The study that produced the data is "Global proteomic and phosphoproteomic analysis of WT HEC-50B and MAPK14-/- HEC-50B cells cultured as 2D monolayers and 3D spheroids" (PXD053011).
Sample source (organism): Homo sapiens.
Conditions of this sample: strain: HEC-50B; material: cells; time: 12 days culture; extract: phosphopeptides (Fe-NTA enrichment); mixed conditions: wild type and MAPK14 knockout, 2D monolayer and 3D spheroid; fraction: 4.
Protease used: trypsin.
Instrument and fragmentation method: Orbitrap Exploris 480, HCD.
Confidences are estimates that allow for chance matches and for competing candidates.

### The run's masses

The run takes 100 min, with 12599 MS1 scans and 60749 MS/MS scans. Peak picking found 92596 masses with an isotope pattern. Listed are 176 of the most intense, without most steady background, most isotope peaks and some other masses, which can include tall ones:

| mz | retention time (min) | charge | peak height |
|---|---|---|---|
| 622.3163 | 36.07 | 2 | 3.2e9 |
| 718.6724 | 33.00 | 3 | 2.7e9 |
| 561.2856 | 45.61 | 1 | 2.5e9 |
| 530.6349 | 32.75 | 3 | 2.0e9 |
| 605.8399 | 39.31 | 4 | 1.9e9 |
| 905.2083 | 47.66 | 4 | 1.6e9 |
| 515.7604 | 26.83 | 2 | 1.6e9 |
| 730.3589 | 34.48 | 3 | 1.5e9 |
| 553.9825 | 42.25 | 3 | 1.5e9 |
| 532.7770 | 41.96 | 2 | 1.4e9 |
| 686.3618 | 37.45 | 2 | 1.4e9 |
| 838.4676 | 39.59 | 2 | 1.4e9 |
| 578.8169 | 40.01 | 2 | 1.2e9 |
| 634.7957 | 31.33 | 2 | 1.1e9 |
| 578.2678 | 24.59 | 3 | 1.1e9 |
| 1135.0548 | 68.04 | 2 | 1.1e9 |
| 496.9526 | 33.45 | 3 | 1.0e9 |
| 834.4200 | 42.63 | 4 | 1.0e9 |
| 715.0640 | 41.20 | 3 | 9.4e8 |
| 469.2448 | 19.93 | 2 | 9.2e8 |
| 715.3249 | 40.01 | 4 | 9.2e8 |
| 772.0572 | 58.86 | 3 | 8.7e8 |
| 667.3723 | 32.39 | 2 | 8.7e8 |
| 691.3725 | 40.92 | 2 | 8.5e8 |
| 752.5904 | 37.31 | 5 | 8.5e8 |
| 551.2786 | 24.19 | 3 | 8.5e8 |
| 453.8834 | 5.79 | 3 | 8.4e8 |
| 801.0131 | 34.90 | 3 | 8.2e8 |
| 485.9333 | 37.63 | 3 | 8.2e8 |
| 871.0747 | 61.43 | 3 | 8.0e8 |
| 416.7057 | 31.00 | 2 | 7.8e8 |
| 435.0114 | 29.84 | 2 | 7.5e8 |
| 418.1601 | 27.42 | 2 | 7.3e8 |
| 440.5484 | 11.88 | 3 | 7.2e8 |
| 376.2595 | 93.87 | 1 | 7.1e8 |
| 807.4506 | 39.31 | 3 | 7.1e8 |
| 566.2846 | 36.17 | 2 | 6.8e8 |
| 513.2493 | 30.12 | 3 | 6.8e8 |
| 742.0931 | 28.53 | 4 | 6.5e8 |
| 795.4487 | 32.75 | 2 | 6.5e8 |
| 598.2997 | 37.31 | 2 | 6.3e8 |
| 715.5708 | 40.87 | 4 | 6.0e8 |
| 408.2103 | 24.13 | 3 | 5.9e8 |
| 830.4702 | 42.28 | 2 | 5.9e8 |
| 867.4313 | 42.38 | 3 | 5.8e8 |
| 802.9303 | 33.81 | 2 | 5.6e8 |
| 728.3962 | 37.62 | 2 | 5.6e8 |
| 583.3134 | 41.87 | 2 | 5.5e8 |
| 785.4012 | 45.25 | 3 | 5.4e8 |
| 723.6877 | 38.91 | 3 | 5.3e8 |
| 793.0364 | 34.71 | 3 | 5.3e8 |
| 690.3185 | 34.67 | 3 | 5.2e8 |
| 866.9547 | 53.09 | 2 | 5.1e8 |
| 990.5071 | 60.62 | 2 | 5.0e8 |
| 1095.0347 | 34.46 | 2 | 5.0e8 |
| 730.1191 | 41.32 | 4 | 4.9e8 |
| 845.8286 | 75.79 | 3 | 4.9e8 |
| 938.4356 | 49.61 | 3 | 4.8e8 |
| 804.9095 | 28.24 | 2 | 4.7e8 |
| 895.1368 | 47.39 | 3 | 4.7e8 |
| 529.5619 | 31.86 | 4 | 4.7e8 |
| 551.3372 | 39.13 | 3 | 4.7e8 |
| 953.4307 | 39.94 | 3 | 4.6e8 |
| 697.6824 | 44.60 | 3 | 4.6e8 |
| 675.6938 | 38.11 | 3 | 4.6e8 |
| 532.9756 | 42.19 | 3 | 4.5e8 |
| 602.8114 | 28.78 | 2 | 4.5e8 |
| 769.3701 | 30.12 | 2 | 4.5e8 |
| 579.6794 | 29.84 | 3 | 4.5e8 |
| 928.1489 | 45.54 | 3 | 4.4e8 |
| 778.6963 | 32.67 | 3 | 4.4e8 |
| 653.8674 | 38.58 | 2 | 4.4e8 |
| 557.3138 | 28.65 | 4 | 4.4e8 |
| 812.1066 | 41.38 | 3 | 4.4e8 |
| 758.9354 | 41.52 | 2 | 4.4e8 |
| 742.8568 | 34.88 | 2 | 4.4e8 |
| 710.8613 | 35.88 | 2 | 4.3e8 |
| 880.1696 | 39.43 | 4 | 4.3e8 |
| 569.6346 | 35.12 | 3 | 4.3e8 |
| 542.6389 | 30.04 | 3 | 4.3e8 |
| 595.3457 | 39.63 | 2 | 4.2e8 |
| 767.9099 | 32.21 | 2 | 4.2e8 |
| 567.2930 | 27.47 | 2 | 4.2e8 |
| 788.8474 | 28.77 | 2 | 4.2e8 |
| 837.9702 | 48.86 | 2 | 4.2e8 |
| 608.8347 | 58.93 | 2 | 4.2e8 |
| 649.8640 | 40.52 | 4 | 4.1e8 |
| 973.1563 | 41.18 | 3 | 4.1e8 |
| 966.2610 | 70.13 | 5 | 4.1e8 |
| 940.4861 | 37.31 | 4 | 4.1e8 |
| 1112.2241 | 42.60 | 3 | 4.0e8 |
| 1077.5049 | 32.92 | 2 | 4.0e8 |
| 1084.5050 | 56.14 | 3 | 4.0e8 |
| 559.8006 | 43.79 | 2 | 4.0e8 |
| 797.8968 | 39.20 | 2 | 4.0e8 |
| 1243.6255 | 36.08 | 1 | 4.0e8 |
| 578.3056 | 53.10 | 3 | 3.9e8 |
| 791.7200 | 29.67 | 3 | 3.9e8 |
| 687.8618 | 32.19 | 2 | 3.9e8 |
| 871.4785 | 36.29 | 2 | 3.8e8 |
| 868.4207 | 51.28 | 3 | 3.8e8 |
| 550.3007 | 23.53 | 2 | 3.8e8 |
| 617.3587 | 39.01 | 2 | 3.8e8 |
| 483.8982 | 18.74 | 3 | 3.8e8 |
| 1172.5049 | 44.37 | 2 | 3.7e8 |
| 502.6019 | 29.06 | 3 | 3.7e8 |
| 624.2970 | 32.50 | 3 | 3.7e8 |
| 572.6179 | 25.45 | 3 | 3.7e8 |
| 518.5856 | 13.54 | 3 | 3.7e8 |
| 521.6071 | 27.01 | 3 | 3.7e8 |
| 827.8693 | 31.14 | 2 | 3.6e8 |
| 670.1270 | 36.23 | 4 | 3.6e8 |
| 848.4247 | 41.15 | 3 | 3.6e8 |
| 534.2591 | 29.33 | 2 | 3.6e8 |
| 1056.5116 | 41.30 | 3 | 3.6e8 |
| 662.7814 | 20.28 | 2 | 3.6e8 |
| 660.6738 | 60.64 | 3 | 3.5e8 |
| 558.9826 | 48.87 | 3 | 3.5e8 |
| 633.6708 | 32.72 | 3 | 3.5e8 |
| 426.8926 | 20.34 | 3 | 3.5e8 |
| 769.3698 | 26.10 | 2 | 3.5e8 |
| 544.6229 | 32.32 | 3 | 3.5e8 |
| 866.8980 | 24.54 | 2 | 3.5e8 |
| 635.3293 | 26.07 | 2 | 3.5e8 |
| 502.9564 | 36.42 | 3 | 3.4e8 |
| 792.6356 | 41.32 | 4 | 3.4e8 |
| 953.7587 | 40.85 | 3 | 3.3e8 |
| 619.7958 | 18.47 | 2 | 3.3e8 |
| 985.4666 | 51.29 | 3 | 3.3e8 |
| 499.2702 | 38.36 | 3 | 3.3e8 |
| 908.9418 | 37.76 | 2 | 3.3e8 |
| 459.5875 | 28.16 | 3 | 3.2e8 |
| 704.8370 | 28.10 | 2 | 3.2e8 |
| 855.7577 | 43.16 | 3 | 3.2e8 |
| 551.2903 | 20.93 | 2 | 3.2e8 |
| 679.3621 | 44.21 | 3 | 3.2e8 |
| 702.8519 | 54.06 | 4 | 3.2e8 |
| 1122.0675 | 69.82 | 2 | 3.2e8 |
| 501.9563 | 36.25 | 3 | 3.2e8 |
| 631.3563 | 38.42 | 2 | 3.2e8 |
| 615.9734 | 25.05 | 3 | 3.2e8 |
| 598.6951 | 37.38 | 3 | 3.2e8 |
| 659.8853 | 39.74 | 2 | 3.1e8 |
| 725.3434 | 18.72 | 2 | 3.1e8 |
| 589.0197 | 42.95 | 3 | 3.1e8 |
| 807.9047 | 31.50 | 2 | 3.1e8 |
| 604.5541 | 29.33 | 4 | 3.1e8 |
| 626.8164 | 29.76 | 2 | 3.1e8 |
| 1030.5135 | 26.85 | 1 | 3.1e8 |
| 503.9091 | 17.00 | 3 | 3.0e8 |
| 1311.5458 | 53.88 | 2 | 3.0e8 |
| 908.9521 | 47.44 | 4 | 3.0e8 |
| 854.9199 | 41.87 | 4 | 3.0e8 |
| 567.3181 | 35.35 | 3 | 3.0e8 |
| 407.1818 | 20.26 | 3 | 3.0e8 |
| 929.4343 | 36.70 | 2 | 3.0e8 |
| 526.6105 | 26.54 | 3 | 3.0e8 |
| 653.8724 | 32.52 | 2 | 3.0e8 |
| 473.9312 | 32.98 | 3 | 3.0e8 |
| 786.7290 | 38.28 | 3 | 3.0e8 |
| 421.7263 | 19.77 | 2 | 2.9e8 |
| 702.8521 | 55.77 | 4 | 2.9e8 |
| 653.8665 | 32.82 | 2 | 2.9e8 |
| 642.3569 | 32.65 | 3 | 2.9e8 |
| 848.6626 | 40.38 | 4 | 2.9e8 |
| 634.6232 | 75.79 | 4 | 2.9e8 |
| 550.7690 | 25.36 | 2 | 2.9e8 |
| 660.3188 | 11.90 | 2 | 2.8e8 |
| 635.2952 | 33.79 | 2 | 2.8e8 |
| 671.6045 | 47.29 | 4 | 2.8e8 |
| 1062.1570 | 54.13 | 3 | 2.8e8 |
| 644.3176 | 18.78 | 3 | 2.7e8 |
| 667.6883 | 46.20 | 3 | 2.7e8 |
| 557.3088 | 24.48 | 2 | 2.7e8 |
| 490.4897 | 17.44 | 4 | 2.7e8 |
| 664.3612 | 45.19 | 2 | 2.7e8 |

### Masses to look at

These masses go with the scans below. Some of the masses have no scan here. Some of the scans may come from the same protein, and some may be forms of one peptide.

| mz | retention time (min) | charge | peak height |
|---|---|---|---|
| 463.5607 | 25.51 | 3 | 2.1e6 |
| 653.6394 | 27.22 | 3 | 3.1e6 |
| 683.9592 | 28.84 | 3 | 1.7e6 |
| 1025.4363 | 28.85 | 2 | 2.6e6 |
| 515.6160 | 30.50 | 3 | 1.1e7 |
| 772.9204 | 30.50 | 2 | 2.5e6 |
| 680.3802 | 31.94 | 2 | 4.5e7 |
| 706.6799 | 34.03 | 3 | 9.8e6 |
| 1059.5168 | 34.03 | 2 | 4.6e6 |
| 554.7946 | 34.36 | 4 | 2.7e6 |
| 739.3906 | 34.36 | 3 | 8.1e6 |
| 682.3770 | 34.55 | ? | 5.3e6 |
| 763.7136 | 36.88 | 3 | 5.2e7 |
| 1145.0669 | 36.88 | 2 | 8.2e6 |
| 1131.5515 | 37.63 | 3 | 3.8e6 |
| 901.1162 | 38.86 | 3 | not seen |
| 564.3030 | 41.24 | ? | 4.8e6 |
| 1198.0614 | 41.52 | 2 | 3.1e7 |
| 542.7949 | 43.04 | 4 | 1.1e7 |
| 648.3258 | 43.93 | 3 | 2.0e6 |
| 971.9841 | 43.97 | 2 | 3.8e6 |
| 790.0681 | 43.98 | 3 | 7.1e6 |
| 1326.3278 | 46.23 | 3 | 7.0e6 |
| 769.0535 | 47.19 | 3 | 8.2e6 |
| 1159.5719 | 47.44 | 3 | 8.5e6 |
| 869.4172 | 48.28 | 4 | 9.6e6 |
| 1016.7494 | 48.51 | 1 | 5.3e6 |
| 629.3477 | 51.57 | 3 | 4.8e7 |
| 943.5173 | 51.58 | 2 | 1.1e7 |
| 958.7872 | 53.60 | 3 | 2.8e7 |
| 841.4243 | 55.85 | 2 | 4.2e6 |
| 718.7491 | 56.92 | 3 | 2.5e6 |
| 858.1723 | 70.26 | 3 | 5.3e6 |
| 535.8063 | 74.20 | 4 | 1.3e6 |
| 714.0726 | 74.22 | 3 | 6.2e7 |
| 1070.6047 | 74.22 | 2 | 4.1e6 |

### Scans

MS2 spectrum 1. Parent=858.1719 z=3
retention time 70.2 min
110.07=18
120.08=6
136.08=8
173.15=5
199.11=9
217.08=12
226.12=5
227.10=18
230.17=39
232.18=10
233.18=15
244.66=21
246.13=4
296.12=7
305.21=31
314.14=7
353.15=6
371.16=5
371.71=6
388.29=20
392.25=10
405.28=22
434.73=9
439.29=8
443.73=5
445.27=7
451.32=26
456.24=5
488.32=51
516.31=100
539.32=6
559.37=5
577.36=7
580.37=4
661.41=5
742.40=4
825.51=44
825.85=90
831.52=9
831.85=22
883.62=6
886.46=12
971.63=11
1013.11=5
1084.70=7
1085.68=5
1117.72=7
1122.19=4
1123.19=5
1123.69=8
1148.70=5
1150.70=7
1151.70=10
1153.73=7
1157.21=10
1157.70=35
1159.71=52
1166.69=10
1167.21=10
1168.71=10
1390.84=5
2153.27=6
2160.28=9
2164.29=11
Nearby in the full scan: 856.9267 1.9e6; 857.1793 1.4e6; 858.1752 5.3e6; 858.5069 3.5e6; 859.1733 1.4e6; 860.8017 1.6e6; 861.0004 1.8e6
Identified fragments: y1 = 451.32; y2 = 883.62; y4 = 1117.72; y4^2 = 559.37; y6^2 = 661.41; b1 = 392.25; b2 = 539.32; b3 = 971.63; b4 = 1084.70; y7-H3PO4 = 1390.84; b5-H3PO4 = 1153.73; b5-H3PO4^2 = 577.36; prec-H3PO4^3 = 825.51; imm. F = 120.08; cleaved tag = 305.21; prec-H3PO4^3 M+1 = 825.85
Candidate: (tmtpro)-SFK(tmtpro)LS(ph)GFSFK(tmtpro)K(tmtpro)
Est. probability: 99%

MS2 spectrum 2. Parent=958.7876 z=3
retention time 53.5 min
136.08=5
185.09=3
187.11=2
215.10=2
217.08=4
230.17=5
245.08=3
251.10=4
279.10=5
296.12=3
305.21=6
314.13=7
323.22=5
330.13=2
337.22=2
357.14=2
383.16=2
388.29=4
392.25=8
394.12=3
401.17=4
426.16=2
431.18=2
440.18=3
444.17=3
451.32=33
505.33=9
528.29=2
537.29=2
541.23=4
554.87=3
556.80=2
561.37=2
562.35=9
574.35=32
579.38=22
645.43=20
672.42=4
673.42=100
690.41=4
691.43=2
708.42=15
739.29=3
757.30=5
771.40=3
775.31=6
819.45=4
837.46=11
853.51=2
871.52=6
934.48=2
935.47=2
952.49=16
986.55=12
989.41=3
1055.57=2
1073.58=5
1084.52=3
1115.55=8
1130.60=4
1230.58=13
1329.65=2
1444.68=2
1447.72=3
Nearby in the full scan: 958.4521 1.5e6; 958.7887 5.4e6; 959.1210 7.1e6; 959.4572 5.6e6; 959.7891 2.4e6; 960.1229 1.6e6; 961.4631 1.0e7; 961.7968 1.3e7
Identified fragments: y1 = 451.32; y2 = 579.38; y3 = 708.42; y4 = 837.46; y5 = 952.49; y6 = 1115.55; y7 = 1230.58; y9 = 1444.68; b1 = 392.25; b2 = 505.33; b4 = 771.40; b7 = 1084.52; y2-H2O = 561.37; y2-NH3 = 562.35; y3-H2O = 690.41; y4-H2O = 819.45; y5-H2O = 934.48; y5-NH3 = 935.47; b3-H3PO4 = 574.35; b4-H3PO4 = 673.42; b6-H3PO4 = 871.52; b7-H3PO4 = 986.55; b8-H3PO4 = 1073.58; b9-H3PO4 = 1130.60; b12-H3PO4 = 1447.72; DV-CO internal = 187.11; DV internal = 215.10; TD internal = 217.08; DE internal = 245.08; DY-CO internal = 251.10; DY internal = 279.10; PTD-H2O internal = 296.12; PTD internal = 314.13; DVD internal = 330.13; DYD internal = 394.12; PTDS internal = 401.17; TDVD internal = 431.18; imm. Y = 136.08; cleaved tag = 305.21
Candidate: (tmtpro)-SLS(ph)VPTDSGTTDVDYDEEQK(tmtpro)
Est. probability: 98%

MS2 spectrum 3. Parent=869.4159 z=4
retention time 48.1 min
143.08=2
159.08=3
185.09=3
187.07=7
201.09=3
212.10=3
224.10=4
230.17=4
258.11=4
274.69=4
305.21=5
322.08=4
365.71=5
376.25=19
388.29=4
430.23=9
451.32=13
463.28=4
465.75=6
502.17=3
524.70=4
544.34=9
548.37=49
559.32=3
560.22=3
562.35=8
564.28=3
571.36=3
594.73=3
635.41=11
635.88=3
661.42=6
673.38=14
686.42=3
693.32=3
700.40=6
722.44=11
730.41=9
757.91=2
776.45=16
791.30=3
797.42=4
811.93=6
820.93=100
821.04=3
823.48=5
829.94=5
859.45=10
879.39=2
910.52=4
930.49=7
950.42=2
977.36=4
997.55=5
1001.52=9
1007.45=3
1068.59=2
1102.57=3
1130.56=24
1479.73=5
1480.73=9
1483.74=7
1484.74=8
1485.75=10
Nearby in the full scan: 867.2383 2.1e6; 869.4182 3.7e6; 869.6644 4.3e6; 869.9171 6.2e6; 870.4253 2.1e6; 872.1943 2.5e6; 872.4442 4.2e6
Identified fragments: y1 = 451.32; y2 = 548.37; y2^2 = 274.69; y3 = 635.41; y4 = 722.44; y5 = 823.48; y6 = 910.52; y7 = 997.55; y8 = 1068.59; b1 = 376.25; b3 = 544.34; b4 = 673.38; b5 = 730.41; b6 = 859.45; b7 = 930.49; b8 = 1001.52; b9 = 1130.56; a9 = 1102.57; AA internal = 143.08; AS internal = 159.08; SP internal = 185.09; EG internal = 187.07; AE internal = 201.09; AEG internal = 258.11; PGS(ph) internal = 322.08; cleaved tag = 305.21
Candidate: (tmtpro)-APAEGEAAEPGS(ph)PTAAEGEAASAASSTSSPK(tmtpro)
Est. probability: 75%
Alternative assignments: (tmtpro)-APAEGEAAEPGSPTAAEGEAAS(ph)AASSTSSPK(tmtpro), 15%; (tmtpro)-APAEGEAAEPGSPT(ph)AAEGEAASAASSTSSPK(tmtpro), 5%

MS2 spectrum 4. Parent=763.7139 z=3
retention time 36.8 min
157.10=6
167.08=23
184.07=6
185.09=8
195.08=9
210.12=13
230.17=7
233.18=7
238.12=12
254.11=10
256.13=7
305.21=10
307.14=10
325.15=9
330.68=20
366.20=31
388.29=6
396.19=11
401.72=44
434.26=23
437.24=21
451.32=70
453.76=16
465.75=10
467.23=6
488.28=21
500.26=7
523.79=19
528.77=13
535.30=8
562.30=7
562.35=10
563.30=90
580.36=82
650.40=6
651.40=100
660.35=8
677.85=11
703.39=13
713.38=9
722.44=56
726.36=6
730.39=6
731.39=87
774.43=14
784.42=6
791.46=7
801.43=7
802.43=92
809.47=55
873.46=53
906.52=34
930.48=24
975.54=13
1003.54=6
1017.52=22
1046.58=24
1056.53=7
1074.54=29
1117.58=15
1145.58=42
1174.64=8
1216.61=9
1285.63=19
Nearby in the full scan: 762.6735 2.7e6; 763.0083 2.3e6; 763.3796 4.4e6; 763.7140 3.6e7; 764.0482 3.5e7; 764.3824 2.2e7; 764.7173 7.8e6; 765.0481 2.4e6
Identified fragments: y1 = 451.32; y2 = 580.36; y3 = 651.40; y4 = 722.44; y5 = 809.47; y6 = 906.52; y6^2 = 453.76; b1 = 434.26; b2 = 563.30; b3 = 660.35; b4 = 731.39; b5 = 802.43; b6 = 873.46; b7 = 930.48; b8 = 1017.52; b9 = 1074.54; b10 = 1145.58; b11 = 1216.61; y2-H2O = 562.35; y5-H2O = 791.46; y7-H3PO4 = 975.54; y7-H3PO4^2 = 488.28; y8-H3PO4 = 1046.58; y8-H3PO4^2 = 523.79; y10-H3PO4 = 1174.64; b4-H2O = 713.38; b5-H2O = 784.42; b9-H2O = 1056.53; b12-H3PO4 = 1285.63; a2 = 535.30; a4 = 703.39; a5 = 774.43; a10 = 1117.58; PS-CO internal = 157.10; PS-H2O internal = 167.08; PS internal = 185.09; PSA-H2O internal = 238.12; PSA internal = 256.13; cleaved tag = 305.21
Candidate: (tmtpro)-EEPAAAGSGAAS(ph)PSAAEK(tmtpro)
Est. probability: 99%

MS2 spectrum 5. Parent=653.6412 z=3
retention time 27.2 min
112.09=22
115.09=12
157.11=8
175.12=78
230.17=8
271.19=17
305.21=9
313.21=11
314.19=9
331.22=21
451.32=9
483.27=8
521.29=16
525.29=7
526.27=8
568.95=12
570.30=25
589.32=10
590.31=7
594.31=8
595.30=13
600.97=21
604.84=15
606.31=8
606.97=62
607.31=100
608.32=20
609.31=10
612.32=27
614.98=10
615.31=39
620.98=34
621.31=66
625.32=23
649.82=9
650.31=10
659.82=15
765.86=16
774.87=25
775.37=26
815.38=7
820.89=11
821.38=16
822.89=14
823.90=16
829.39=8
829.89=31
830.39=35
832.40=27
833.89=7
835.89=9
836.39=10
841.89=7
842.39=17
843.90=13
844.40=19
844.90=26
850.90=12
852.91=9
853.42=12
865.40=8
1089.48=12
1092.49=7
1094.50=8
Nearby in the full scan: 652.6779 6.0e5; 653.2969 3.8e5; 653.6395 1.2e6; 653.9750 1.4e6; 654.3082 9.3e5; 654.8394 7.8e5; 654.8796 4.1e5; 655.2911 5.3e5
Identified fragments: y1 = 175.12; y2 = 331.22; y8 = 1094.50; b2 = 521.29; b3 = 608.32; b5 = 865.40; b8^2 = 625.32; y1-H2O = 157.11; y2-H2O = 313.21; y2-NH3 = 314.19; y4-H2O = 525.29; y4-NH3 = 526.27; y5-H3PO4 = 612.32; b3-H2O = 590.31; b9-H3PO4^2 = 659.82; b11-H3PO4^2 = 765.86; prec-H3PO4^3 = 620.98; imm. R-NH3 = 112.09; cleaved tag = 305.21; prec-H3PO4^3 M+1 = 621.31
Candidate: (tmtpro)-SESPC(cam)LRDS(ph)PDRR
Est. probability: 99%

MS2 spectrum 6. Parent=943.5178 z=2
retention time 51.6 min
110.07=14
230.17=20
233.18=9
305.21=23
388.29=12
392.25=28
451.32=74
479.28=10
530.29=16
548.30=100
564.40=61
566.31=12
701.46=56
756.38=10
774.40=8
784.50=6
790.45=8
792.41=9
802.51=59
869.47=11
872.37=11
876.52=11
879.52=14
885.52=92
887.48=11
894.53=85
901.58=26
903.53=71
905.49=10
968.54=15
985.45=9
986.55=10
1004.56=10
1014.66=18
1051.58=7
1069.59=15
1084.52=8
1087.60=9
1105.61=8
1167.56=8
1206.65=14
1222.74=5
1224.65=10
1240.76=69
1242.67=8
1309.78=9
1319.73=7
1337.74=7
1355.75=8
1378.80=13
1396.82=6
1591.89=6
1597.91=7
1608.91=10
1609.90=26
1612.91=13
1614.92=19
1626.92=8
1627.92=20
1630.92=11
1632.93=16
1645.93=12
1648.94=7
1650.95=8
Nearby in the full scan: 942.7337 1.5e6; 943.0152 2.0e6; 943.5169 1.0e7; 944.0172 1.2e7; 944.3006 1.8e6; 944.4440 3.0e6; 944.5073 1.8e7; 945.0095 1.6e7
Identified fragments: y1 = 451.32; y2 = 564.40; y3 = 701.46; y4 = 802.51; y5 = 901.58; y6 = 1014.66; y8 = 1240.76; b1 = 392.25; b2 = 479.28; b5 = 872.37; b6 = 985.45; b7 = 1084.52; y4-H2O = 784.50; y8-H2O = 1222.74; y9-H3PO4 = 1309.78; y10-H3PO4 = 1396.82; b3-H3PO4 = 548.30; b5-H3PO4 = 774.40; b6-H3PO4 = 887.48; b7-H3PO4 = 986.55; b8-H3PO4 = 1087.60; b8-H2O = 1167.56; b9-H3PO4 = 1224.65; b10-H3PO4 = 1337.74; prec-H3PO4^2 = 894.53; imm. H = 110.07; cleaved tag = 305.21
Candidate: (tmtpro)-SSS(ph)PELVTHLK(tmtpro)
Est. probability: 99%

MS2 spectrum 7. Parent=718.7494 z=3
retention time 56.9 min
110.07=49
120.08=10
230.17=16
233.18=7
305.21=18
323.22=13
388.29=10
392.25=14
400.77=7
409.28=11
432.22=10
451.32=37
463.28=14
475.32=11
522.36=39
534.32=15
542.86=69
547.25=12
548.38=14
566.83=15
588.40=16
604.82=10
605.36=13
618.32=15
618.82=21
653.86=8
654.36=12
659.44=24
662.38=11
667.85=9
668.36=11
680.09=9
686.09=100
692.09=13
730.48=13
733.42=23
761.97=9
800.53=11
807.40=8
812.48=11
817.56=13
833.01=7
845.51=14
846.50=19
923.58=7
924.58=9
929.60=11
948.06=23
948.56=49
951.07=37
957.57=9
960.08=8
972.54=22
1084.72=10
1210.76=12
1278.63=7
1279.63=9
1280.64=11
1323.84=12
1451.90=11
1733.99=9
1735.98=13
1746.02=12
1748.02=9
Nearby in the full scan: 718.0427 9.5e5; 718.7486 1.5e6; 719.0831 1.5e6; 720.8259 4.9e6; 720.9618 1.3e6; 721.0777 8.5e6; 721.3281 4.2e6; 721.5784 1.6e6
Identified fragments: y1 = 451.32; y4 = 817.56; y4^2 = 409.28; y7 = 1084.72; y7^2 = 542.86; b1 = 392.25; b2 = 463.28; b3 = 534.32; b4 = 605.36; b5 = 662.38; b6 = 733.42; b7 = 846.50; y4-NH3 = 800.53; y4-NH3^2 = 400.77; y9-H3PO4 = 1210.76; y10-H3PO4 = 1323.84; y12-H3PO4 = 1451.90; y13-H3PO4^2 = 761.97; y15-H3PO4^2 = 833.01; b9-H3PO4 = 972.54; prec-H3PO4^3 = 686.09; cleaved tag = 305.21
Candidate: (tmtpro)-SAAAGALGS(ph)PGLPLRK(tmtpro)
Est. probability: 99%

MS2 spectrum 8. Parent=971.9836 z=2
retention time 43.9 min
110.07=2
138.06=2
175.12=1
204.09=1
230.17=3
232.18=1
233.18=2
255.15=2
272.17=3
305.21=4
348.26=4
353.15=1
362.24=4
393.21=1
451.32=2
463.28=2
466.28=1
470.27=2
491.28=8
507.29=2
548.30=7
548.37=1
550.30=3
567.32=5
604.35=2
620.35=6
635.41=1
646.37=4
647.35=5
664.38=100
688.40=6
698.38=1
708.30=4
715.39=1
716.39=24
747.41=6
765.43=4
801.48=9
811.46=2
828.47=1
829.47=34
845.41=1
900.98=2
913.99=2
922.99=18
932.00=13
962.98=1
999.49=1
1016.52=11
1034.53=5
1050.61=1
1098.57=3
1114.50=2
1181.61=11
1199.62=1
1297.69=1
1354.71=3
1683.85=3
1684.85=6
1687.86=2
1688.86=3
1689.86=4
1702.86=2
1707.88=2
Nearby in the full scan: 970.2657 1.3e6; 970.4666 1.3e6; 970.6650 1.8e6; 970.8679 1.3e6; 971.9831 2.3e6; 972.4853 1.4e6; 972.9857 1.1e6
Identified fragments: y1 = 175.12; y2 = 272.17; y4 = 470.27; y5 = 567.32; y6 = 664.38; y10 = 1114.50; b1 = 362.24; b2 = 491.28; b3 = 548.30; b5 = 716.39; b6 = 829.47; b9 = 1098.57; y2-NH3 = 255.15; y5-NH3 = 550.30; y6-H2O = 646.37; y6-NH3 = 647.35; y7-H3PO4 = 747.41; y10-H3PO4 = 1016.52; y13-H3PO4 = 1297.69; y14-H3PO4 = 1354.71; b5-H2O = 698.38; b6-H2O = 811.46; b10-H3PO4 = 1181.61; a2 = 463.28; a5 = 688.40; a6 = 801.48; prec-H3PO4^2 = 922.99; prec-H2O^2 = 962.98; PPPT internal = 393.21; cleaved tag = 305.21
Candidate: (tmtpro)-GEGPAIPGDT(ph)PPPTPR
Est. probability: 99%

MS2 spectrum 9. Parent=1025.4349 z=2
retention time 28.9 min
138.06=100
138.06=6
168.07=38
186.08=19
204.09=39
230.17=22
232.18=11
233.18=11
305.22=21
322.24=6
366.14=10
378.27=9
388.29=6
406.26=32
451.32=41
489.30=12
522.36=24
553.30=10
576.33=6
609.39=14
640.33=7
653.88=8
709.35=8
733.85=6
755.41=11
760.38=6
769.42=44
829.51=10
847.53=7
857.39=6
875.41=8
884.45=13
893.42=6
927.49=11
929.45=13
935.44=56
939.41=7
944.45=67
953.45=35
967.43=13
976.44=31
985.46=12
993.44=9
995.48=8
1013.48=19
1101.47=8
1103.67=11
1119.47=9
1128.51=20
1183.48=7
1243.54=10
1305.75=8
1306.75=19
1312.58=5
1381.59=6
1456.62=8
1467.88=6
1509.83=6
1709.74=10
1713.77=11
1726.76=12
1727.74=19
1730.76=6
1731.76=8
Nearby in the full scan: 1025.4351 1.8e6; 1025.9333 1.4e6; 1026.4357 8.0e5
Identified fragments: y1 = 451.32; y2 = 522.36; y3 = 609.39; y4 = 769.42; y5 = 884.45; y6 = 1013.48; y7 = 1128.51; y8 = 1243.54; b1 = 406.26; b2 = 553.30; b3 = 640.33; y6-H2O = 995.48; y9-H3PO4 = 1312.58; b2-CH4SO = 489.30; b3-CH4SO = 576.33; b4-H3PO4 = 709.35; b6-H3PO4 = 939.41; b8-H3PO4 = 1183.48; a1 = 378.27; prec-H3PO4^2 = 976.44; prec-CH4SO^2 = 993.44; cleaved tag = 305.22
Candidate: (tmtpro)-TM(ox)SS(ph)DDEDC(cam)SAK(tmtpro)
Est. probability: 98%

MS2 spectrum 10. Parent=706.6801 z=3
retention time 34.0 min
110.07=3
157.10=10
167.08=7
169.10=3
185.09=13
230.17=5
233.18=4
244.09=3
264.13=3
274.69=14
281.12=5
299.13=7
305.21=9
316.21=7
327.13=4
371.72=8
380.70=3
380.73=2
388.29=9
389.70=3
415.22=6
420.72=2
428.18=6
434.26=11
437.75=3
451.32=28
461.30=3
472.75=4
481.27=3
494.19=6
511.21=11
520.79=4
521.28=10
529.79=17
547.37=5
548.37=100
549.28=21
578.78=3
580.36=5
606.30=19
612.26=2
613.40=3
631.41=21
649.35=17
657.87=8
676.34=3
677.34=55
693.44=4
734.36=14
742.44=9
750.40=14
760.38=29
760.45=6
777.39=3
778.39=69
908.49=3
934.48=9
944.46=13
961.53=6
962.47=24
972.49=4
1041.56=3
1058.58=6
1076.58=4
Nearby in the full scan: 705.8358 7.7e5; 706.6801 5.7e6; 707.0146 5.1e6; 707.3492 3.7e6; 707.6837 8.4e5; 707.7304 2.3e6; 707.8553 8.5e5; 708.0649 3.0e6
Identified fragments: y1 = 451.32; y2 = 548.37; y2^2 = 274.69; y7^2 = 578.78; b1 = 434.26; b2 = 549.28; b3 = 606.30; b4 = 677.34; b5 = 778.39; b7 = 962.47; y3-H3PO4 = 631.41; y3-H3PO4^2 = 316.21; y4-H3PO4 = 760.45; y4-H3PO4^2 = 380.73; y5-H3PO4^2 = 437.75; y6-H3PO4 = 961.53; y6-H3PO4^2 = 481.27; y7-H3PO4 = 1058.58; y7-H3PO4^2 = 529.79; b5-H2O = 760.38; b7-H2O = 944.46; a4 = 649.35; a5 = 750.40; a7 = 934.48; PS-CO internal = 157.10; PS-H2O internal = 167.08; PS internal = 185.09; NE internal = 244.09; PSN-H2O internal = 281.12; PSN internal = 299.13; PSNE internal = 428.18; PSPSNE internal = 612.26; cleaved tag = 305.21
Candidate: (tmtpro)-EDGATPSPSNET(ph)PK(tmtpro)
Est. probability: 99%

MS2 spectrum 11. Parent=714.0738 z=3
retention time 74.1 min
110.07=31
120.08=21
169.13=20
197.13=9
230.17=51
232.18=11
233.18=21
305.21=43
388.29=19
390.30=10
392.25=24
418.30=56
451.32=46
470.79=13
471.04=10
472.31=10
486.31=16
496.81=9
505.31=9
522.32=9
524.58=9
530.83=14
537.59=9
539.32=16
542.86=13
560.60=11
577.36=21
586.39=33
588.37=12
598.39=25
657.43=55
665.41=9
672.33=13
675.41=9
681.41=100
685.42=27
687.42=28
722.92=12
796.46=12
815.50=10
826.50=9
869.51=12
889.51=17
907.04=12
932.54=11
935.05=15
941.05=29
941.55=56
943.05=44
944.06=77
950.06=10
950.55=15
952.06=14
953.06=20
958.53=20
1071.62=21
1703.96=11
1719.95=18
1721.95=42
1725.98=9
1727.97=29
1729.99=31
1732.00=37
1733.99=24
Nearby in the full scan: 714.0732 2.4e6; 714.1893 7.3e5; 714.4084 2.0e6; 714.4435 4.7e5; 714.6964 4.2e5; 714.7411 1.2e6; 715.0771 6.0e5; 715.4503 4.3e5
Compared with scan 1, this peptide measures about 432.29 Da lighter. Shared peaks include scan 1's b1, b2 and y1. Shifted by that mass: scan 1's y4 to 685.42 (y3 here).
Identified fragments: y1 = 451.32; y2 = 598.39; y3 = 685.42; y5 = 889.51; b1 = 392.25; b2 = 539.32; b3^2 = 486.31; b4^2 = 542.86; y6-H3PO4 = 958.53; y7-H3PO4 = 1071.62; b5-H3PO4^2 = 577.36; b8-H3PO4^2 = 722.92; b9-H3PO4^2 = 796.46; prec-H3PO4^3 = 681.41; imm. F = 120.08; cleaved tag = 305.21
Candidate: (tmtpro)-SFK(tmtpro)LS(ph)GFSFK(tmtpro)
Est. probability: 99%

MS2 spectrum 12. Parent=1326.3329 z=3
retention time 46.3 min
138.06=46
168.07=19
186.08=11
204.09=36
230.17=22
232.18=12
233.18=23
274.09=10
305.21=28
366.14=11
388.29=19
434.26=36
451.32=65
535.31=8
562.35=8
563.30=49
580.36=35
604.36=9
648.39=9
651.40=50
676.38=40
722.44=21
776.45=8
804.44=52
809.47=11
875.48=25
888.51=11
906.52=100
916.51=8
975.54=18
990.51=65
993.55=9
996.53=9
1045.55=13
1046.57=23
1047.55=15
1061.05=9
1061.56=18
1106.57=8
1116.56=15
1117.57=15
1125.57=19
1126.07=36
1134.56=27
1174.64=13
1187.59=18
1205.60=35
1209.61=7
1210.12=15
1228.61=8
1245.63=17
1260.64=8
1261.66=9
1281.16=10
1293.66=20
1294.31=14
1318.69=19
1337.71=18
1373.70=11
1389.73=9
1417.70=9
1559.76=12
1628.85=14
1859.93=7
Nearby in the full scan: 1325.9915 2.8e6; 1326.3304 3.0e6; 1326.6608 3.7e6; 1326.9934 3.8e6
Identified fragments: y1 = 451.32; y2 = 580.36; y3 = 651.40; y4 = 722.44; y5 = 809.47; y6 = 906.52; y7 = 993.55; b1 = 434.26; b2 = 563.30; b3 = 676.38; b4 = 804.44; b5 = 875.48; b6 = 990.51; b8 = 1134.56; b9 = 1205.60; b11 = 1373.70; b13 = 1559.76; b14^2 = 996.53; b15^2 = 1061.05; b16^2 = 1125.57; b18^2 = 1209.61; y2-H2O = 562.35; y6-H2O = 888.51; y7-H2O = 975.54; y8-H2O = 1046.57; y10-H2O = 1174.64; y12-H3PO4 = 1318.69; y13-H3PO4 = 1389.73; y16-H3PO4 = 1628.85; b9-H2O = 1187.59; a2 = 535.31; a3 = 648.39; a4 = 776.45; a8 = 1106.57; PAADK(tmtpro)E internal = 916.51; cleaved tag = 305.21; b15^2 M+1 = 1061.56; b16^2 M+1 = 1126.07; b18^2 M+1 = 1210.12
Candidate: (tmtpro)-EELQAN(deam)GSAPAADK(tmtpro)EEPAAAGS(ph)GAASPSAAEK(tmtpro) at M+1
Est. probability: 90%

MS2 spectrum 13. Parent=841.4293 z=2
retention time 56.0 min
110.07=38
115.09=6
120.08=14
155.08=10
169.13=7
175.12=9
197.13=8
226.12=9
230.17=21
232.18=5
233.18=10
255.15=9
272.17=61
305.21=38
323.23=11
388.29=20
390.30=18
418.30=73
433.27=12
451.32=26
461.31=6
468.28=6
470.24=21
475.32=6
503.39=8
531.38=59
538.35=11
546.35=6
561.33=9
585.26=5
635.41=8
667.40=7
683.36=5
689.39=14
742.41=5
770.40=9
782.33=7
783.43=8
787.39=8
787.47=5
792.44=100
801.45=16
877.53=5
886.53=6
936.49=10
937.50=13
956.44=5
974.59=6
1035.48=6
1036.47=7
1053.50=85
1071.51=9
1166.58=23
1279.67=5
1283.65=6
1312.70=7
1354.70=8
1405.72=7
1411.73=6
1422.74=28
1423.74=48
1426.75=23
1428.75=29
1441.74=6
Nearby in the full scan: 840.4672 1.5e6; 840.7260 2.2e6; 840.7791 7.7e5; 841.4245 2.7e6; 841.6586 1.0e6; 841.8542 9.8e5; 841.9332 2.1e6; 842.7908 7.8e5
Identified fragments: y1 = 175.12; y2 = 272.17; b1 = 418.30; b2 = 531.38; b6 = 886.53; y2-NH3 = 255.15; y4-H3PO4 = 470.24; y5-H3PO4 = 585.26; y9-H3PO4 = 956.44; y10-H3PO4 = 1053.50; y11-H3PO4 = 1166.58; b10-H3PO4 = 1312.70; a1 = 390.30; a2 = 503.39; prec-H3PO4^2 = 792.44; PG internal = 155.08; cleaved tag = 305.21
Candidate: (tmtpro)-LIPGSNLDS(ph)EPR
Est. probability: 99%

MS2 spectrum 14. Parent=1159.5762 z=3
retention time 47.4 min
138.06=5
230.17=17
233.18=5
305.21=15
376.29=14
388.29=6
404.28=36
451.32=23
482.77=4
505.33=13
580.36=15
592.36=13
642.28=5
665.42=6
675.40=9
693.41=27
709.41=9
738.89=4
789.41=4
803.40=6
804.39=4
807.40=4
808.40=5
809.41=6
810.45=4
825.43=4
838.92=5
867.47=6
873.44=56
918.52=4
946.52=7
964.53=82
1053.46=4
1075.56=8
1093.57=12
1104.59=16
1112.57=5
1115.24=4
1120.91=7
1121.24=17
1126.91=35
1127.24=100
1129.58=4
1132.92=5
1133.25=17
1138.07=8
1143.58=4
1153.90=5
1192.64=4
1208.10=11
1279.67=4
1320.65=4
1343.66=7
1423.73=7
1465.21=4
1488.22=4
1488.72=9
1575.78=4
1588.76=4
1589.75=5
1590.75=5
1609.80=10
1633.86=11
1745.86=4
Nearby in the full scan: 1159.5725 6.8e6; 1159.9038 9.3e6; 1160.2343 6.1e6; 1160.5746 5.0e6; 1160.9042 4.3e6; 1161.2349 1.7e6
Identified fragments: y1 = 451.32; y2 = 580.36; y3 = 709.41; y4 = 810.45; y5 = 867.47; y6 = 964.53; y6^2 = 482.77; y7 = 1093.57; y8 = 1192.64; y9 = 1279.67; y11 = 1423.73; y13 = 1633.86; b1 = 404.28; b2 = 505.33; b3 = 592.36; b4 = 693.41; b6 = 918.52; b8 = 1104.59; b10 = 1320.65; b11^2 = 738.89; b12^2 = 803.40; b13^2 = 838.92; y6-H2O = 946.52; y7-H2O = 1075.56; y19-H3PO4^2 = 1138.07; y23-H3PO4^2 = 1343.66; y26-H3PO4^2 = 1488.22; b4-H2O = 675.40; b14-H3PO4 = 1745.86; b14-H3PO4^2 = 873.44; b20-H3PO4^2 = 1143.58; b21-H3PO4^2 = 1208.10; a1 = 376.29; a4 = 665.42; prec-H3PO4^3 = 1126.91; prec-NH3^3 = 1153.90; cleaved tag = 305.21; prec-H3PO4^3 M+1 = 1127.24; y26-H3PO4^2 M+1 = 1488.72
Candidate: (tmtpro)-VTSTPQADSEREAS(ph)PLGSSVEPGTEEK(tmtpro)
Est. probability: 90%

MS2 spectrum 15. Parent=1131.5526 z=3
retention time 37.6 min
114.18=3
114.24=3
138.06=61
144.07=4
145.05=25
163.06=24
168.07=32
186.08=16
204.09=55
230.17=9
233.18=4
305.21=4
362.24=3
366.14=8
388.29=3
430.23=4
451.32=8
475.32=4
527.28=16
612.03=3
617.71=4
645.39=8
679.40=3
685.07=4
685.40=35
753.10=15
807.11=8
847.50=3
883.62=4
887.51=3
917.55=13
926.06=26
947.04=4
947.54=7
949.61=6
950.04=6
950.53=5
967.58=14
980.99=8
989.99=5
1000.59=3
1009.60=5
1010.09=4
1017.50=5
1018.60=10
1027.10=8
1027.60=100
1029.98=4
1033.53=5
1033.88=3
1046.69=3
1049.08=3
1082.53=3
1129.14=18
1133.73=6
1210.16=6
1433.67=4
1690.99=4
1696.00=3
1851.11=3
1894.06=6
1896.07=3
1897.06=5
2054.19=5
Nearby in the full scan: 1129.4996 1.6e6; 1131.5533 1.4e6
Identified fragments: y1 = 451.32; y2 = 883.62; y3 = 1046.69; y4 = 1133.73; b1 = 362.24; b2 = 475.32; HexNAc fragment oxonium = 138.06; HexNAc fragment oxonium = 144.07; HexNAc-2H2O oxonium = 168.07; HexNAc-H2O oxonium = 186.08; HexNAc oxonium = 204.09; HexHexNAc oxonium = 366.14; Y0^3 = 617.71; Y1^3 = 685.40; Y2^3 = 753.10; Y3^3 = 807.11; Y0^2 = 926.06; Y1^2 = 1027.60; Y2^2 = 1129.14; Y3^2 = 1210.16; Y0 = 1851.11; Y1 = 2054.19; cleaved tag = 305.21
Candidate: (tmtpro)-GIN(HexNAc2Hex7)ESYK(tmtpro)K(tmtpro) at M+1
Est. probability: 90%

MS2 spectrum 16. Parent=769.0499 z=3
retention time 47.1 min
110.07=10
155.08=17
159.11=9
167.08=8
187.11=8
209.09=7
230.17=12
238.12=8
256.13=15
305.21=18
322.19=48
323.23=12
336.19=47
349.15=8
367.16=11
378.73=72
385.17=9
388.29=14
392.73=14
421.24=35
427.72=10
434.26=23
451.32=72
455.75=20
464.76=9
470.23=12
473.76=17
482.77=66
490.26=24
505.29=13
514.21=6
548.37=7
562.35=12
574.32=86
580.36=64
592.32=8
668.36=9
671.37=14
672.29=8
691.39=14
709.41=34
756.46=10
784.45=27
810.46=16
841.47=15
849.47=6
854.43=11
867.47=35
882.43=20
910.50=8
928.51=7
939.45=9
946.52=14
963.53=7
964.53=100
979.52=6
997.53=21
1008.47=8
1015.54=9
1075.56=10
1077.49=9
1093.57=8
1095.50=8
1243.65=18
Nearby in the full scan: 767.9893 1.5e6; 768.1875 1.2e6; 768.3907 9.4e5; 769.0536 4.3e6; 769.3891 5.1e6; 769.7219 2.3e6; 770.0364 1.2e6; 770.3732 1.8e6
Compared with scan 14, the neutral mass is about 1171.58 Da lighter. The peaks in common include that scan's y1, y2, y3, y4, y5, y6, y6^2 and y7.
Identified fragments: y1 = 451.32; y2 = 580.36; y3 = 709.41; y4 = 810.46; y5 = 867.47; y6 = 964.53; y6^2 = 482.77; y7 = 1093.57; b1 = 434.26; b2 = 505.29; b3 = 672.29; b5 = 882.43; b6 = 939.45; y2-H2O = 562.35; y3-H2O = 691.39; y5-H2O = 849.47; y6-H2O = 946.52; y6-H2O^2 = 473.76; y7-H2O = 1075.56; b3-H3PO4 = 574.32; b4-H3PO4 = 671.37; b5-H3PO4 = 784.45; b6-H3PO4 = 841.47; b7-H3PO4 = 928.51; b7-H2O = 1008.47; b8-H3PO4 = 1015.54; b8-H2O = 1095.50; b10-H3PO4 = 1243.65; a5 = 854.43; PG internal = 155.08; SV-CO internal = 159.11; SV internal = 187.11; PGT-H2O internal = 238.12; PGT internal = 256.13; EPGT internal = 385.17; PGTEE internal = 514.21; cleaved tag = 305.21
Candidate: (tmtpro)-EAS(ph)PLGSSVEPGTEEK(tmtpro)
Est. probability: 90%

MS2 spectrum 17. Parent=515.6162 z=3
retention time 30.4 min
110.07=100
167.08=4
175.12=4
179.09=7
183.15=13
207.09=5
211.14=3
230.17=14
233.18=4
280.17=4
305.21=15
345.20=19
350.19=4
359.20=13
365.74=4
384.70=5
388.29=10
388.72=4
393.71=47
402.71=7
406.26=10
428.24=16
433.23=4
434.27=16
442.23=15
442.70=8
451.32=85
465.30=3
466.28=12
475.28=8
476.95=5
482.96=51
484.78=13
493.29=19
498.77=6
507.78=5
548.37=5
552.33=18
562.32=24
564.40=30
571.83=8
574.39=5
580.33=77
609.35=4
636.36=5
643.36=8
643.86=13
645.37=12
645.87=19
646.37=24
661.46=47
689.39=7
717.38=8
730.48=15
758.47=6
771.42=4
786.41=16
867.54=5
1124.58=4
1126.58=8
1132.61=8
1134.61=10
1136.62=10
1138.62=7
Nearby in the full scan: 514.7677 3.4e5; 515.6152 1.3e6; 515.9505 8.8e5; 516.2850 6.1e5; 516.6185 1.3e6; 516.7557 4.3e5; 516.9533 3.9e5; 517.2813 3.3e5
Identified fragments: y1 = 451.32; y2 = 564.40; y3 = 661.46; b1 = 406.26; b2 = 493.29; b3 = 580.33; b4 = 717.38; b4^2 = 359.20; b5^2 = 442.70; y4-H3PO4 = 730.48; y4-H3PO4^2 = 365.74; y5-H3PO4 = 867.54; y5-H3PO4^2 = 434.27; b2-H2O = 475.28; b3-H2O = 562.32; b4-H2O^2 = 350.19; b5-H3PO4 = 786.41; b5-H3PO4^2 = 393.71; b6-H3PO4^2 = 442.23; b7-H3PO4^2 = 498.77; a2 = 465.30; a3 = 552.33; a4 = 689.39; prec-H3PO4^3 = 482.96; PI-CO internal = 183.15; PI internal = 211.14; imm. H = 110.07; cleaved tag = 305.21
Candidate: (tmtpro)-TSSHS(ph)PIK(tmtpro)
Est. probability: 99%

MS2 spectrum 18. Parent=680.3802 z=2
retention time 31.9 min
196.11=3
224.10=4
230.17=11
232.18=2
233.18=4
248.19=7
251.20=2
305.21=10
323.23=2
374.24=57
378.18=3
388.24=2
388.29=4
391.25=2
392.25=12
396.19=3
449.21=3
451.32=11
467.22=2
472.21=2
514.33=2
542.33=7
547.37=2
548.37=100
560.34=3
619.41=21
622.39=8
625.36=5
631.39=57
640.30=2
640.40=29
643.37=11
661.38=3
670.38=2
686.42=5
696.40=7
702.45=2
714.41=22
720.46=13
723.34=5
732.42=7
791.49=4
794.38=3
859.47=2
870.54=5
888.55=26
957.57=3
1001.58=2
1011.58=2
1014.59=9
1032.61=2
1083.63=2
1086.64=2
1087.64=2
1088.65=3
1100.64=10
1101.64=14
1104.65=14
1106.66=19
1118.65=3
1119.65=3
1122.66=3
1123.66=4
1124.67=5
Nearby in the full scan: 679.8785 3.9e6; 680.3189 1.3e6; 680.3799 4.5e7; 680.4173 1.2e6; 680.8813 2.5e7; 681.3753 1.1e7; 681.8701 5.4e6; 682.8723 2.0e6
Identified fragments: y1 = 451.32; y2 = 548.37; y3 = 619.41; y4 = 720.46; y5 = 791.49; y6 = 888.55; b1 = 472.21; b3 = 640.30; y4-H2O = 702.45; y6-H2O = 870.54; b3-H3PO4 = 542.33; b4-H3PO4 = 643.37; b4-H2O = 723.34; b5-H3PO4 = 714.41; b5-H2O = 794.38; prec-H3PO4^2 = 631.39; cleaved tag = 305.21
Candidate: (tmtpro)-S(ph)PATAPK(tmtpro)
Est. probability: 99%

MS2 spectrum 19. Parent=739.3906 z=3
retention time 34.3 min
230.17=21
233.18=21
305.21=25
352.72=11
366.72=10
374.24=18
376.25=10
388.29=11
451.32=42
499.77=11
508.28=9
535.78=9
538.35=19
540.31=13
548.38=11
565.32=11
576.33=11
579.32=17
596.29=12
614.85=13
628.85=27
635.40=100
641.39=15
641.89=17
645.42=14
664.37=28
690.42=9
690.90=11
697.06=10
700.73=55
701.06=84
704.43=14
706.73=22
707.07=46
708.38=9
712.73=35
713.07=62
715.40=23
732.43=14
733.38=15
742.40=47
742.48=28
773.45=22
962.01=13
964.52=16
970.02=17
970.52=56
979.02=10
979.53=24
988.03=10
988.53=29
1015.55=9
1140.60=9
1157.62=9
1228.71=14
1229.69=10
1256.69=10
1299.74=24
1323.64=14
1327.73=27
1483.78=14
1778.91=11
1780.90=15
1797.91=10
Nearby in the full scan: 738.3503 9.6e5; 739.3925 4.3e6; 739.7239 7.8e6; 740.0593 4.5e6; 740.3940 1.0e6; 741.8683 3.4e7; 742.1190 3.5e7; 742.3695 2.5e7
Identified fragments: y1 = 451.32; y2 = 538.35; y3 = 635.40; b1 = 376.25; b3 = 576.33; b4 = 732.43; b4^2 = 366.72; b7 = 1015.55; b7^2 = 508.28; b9 = 1157.62; b9^2 = 579.32; b10 = 1256.69; b10^2 = 628.85; b11 = 1327.73; b11^2 = 664.37; y4-H3PO4 = 704.43; y4-H3PO4^2 = 352.72; b4-NH3 = 715.40; b7-NH3^2 = 499.77; b9-NH3 = 1140.60; b13-H3PO4 = 1483.78; b13-H3PO4^2 = 742.40; a10 = 1228.71; a11 = 1299.74; prec-H3PO4^3 = 706.73; prec-H2O^3 = 733.38; cleaved tag = 305.21; prec-H3PO4^3 M+1 = 707.07
Candidate: (tmtpro)-AAERPGEAAVASS(ph)PSK(tmtpro)
Est. probability: 98%

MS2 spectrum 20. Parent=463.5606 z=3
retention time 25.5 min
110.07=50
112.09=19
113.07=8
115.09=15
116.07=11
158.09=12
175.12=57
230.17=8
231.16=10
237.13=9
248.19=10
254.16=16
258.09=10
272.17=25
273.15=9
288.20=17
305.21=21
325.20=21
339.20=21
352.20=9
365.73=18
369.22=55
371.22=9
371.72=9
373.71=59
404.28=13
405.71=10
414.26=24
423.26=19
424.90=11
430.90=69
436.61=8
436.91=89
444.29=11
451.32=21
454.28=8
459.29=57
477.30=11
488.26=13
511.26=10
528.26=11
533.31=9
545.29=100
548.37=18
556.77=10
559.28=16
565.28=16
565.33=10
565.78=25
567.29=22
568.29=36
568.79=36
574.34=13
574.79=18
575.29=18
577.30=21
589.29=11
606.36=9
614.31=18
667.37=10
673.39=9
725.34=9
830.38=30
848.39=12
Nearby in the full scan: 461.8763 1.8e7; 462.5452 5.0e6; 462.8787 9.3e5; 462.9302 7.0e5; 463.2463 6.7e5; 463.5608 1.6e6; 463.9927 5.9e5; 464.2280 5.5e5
Identified fragments: y1 = 175.12; y2 = 288.20; y4 = 545.29; y4^2 = 273.15; b1^2 = 231.16; b3^2 = 339.20; y1-NH3 = 158.09; y4-NH3 = 528.26; y5-H3PO4 = 614.31; y7-H3PO4 = 830.38; b4-H3PO4^2 = 373.71; prec-H3PO4^3 = 430.90; imm. R-NH3 = 112.09; cleaved tag = 305.21
Candidate: (tmtpro)-RSES(ph)PC(cam)LR
Est. probability: 98%

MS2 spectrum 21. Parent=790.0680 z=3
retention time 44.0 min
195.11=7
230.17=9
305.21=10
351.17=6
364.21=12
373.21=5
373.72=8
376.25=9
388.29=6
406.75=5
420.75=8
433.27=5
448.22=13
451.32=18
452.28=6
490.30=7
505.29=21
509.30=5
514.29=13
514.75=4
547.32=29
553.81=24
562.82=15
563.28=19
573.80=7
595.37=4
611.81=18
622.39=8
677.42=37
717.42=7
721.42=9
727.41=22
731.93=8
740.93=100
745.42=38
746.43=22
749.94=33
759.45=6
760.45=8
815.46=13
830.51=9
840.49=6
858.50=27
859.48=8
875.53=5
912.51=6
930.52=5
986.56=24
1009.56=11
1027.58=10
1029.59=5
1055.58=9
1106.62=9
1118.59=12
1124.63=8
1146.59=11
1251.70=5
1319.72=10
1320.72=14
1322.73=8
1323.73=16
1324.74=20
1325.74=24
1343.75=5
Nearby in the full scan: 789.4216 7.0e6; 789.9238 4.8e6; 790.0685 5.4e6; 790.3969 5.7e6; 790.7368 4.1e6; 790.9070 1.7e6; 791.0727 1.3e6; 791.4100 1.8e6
Identified fragments: y1 = 451.32; y3 = 677.42; y6^2 = 514.75; y7^2 = 563.28; y8^2 = 611.81; b1 = 376.25; b2 = 433.27; b3 = 490.30; b4 = 547.32; b6 = 745.42; b7 = 858.50; b8 = 986.56; b9 = 1146.59; y4-H3PO4 = 746.43; y4-H3PO4^2 = 373.72; y6-H3PO4 = 930.52; y7-H3PO4 = 1027.58; y7-H3PO4^2 = 514.29; y8-H3PO4 = 1124.63; y8-H3PO4^2 = 562.82; b6-H2O = 727.41; b7-H2O = 840.49; a6 = 717.42; a7 = 830.51; a9 = 1118.59; PP internal = 195.11; cleaved tag = 305.21
Candidate: (tmtpro)-AGGGPTLQC(cam)PPPSS(ph)PEK(tmtpro)
Est. probability: 98%

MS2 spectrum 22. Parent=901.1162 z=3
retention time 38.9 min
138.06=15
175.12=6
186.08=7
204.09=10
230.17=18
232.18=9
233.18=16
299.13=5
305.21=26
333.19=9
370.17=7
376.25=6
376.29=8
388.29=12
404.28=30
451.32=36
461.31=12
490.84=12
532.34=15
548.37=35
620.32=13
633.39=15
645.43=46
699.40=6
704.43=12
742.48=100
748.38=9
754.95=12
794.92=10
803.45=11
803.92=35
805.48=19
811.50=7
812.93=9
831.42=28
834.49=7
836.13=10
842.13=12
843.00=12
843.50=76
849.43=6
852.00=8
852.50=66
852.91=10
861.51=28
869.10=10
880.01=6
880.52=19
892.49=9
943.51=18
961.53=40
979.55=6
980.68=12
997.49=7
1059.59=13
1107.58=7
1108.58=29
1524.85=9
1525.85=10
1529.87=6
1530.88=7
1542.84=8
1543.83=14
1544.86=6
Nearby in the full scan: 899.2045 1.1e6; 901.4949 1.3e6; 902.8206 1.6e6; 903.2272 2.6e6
Identified fragments: y1 = 451.32; y3 = 980.68; y3^2 = 490.84; y8^2 = 754.95; b1 = 376.25; b3 = 620.32; b5 = 748.38; b6-H3PO4 = 831.42; cleaved tag = 305.21
Candidate: (tmtpro)-AEDGAT(ph)PS(ph)PSNETPK(tmtpro)K(tmtpro)
Est. probability: 65%
Alternative assignments: (tmtpro)-AEDGATPS(ph)PSNET(ph)PK(tmtpro)K(tmtpro), 10%; (tmtpro)-AEDGATPS(ph)PS(ph)NETPK(tmtpro)K(tmtpro), 5%; (tmtpro)-AEDGATPSPS(ph)NET(ph)PK(tmtpro)K(tmtpro), 5%

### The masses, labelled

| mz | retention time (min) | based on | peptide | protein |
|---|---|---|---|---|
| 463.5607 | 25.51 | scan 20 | (tmtpro)-RSES(ph)PC(cam)LR | SATB2 |
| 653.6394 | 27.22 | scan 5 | (tmtpro)-SESPC(cam)LRDS(ph)PDRR | SATB2 |
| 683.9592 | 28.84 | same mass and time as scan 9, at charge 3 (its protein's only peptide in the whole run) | (tmtpro)-TM(ox)SS(ph)DDEDC(cam)SAK(tmtpro) | INTS10 (rests on one peptide) |
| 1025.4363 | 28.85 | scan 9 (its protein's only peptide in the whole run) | (tmtpro)-TM(ox)SS(ph)DDEDC(cam)SAK(tmtpro) | INTS10 (rests on one peptide) |
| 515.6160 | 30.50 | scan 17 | (tmtpro)-TSSHS(ph)PIK(tmtpro) | NHSL2 |
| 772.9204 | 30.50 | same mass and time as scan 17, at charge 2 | (tmtpro)-TSSHS(ph)PIK(tmtpro) | NHSL2 |
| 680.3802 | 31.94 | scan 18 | (tmtpro)-S(ph)PATAPK(tmtpro) | ARHGAP1 |
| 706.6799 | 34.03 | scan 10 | (tmtpro)-EDGATPSPSNET(ph)PK(tmtpro) | MARCKS |
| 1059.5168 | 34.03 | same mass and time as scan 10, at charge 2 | (tmtpro)-EDGATPSPSNET(ph)PK(tmtpro) | MARCKS |
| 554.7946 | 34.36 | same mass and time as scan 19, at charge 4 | (tmtpro)-AAERPGEAAVASS(ph)PSK(tmtpro) | MARCKS |
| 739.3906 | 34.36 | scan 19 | (tmtpro)-AAERPGEAAVASS(ph)PSK(tmtpro) | MARCKS |
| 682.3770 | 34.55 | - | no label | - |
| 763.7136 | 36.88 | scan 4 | (tmtpro)-EEPAAAGSGAAS(ph)PSAAEK(tmtpro) | MARCKS |
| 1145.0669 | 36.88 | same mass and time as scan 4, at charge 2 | (tmtpro)-EEPAAAGSGAAS(ph)PSAAEK(tmtpro) | MARCKS |
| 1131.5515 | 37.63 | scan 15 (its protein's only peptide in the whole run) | (tmtpro)-GIN(HexNAc2Hex7)ESYK(tmtpro)K(tmtpro) at M+1 | PPT1 (rests on one peptide) |
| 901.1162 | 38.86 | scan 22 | (tmtpro)-AEDGAT(ph)PS(ph)PSNETPK(tmtpro)K(tmtpro) (site uncertain) | MARCKS |
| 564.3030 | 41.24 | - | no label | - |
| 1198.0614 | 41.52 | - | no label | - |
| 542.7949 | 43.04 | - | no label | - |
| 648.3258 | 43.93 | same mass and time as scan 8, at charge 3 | (tmtpro)-GEGPAIPGDT(ph)PPPTPR | PPFIA3 |
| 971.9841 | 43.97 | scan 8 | (tmtpro)-GEGPAIPGDT(ph)PPPTPR | PPFIA3 |
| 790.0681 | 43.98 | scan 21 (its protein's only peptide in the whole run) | (tmtpro)-AGGGPTLQC(cam)PPPSS(ph)PEK(tmtpro) | MBOAT7 (rests on one peptide) |
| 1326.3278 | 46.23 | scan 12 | (tmtpro)-EELQAN(deam)GSAPAADK(tmtpro)EEPAAAGS(ph)GAASPSAAEK(tmtpro) at M+1 | MARCKS |
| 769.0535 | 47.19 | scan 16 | (tmtpro)-EAS(ph)PLGSSVEPGTEEK(tmtpro) | NHSL2 |
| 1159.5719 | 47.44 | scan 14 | (tmtpro)-VTSTPQADSEREAS(ph)PLGSSVEPGTEEK(tmtpro) | NHSL2 |
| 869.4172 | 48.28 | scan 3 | (tmtpro)-APAEGEAAEPGS(ph)PTAAEGEAASAASSTSSPK(tmtpro) (site uncertain) | MARCKS |
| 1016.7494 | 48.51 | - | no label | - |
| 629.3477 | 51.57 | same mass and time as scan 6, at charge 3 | (tmtpro)-SSS(ph)PELVTHLK(tmtpro) | ARHGAP1 |
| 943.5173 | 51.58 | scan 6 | (tmtpro)-SSS(ph)PELVTHLK(tmtpro) | ARHGAP1 |
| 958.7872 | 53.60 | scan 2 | (tmtpro)-SLS(ph)VPTDSGTTDVDYDEEQK(tmtpro) | NHSL2 |
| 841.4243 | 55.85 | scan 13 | (tmtpro)-LIPGSNLDS(ph)EPR | GOLM2 |
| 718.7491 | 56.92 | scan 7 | (tmtpro)-SAAAGALGS(ph)PGLPLRK(tmtpro) | PPFIA3 |
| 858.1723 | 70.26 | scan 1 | (tmtpro)-SFK(tmtpro)LS(ph)GFSFK(tmtpro)K(tmtpro) | MARCKS |
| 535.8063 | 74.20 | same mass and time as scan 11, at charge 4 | (tmtpro)-SFK(tmtpro)LS(ph)GFSFK(tmtpro) | MARCKS |
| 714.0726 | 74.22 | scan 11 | (tmtpro)-SFK(tmtpro)LS(ph)GFSFK(tmtpro) | MARCKS |
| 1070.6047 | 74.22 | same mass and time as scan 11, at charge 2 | (tmtpro)-SFK(tmtpro)LS(ph)GFSFK(tmtpro) | MARCKS |

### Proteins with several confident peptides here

- Scans 1, 3, 4, 10, 11, 12, 19 and 22: 8 peptides of Myristoylated alanine-rich C-kinase substrate (MARCKS, P29966). These scans cover residues 15-30, 56-87, 107-153 and 163-173 of its 332 residues.
- Scans 2, 14, 16 and 17: 4 peptides of NHS-like protein 2 (NHSL2, Q5HYW2). These scans cover residues 498-517, 1059-1085 and 1139-1146 of its 1225 residues.
- Scans 5 and 20: 2 peptides of DNA-binding protein SATB2 (SATB2, Q9UPW6). These scans cover residues 4-17 of its 733 residues.
- Scans 6 and 18: 2 peptides of Rho GTPase-activating protein 1 (ARHGAP1, Q07960). These scans cover residues 49-59 and 223-229 of its 439 residues.
- Scans 7 and 8: 2 peptides of Liprin-alpha-3 (PPFIA3, O75145). These scans cover residues 705-720 and 1156-1171 of its 1194 residues.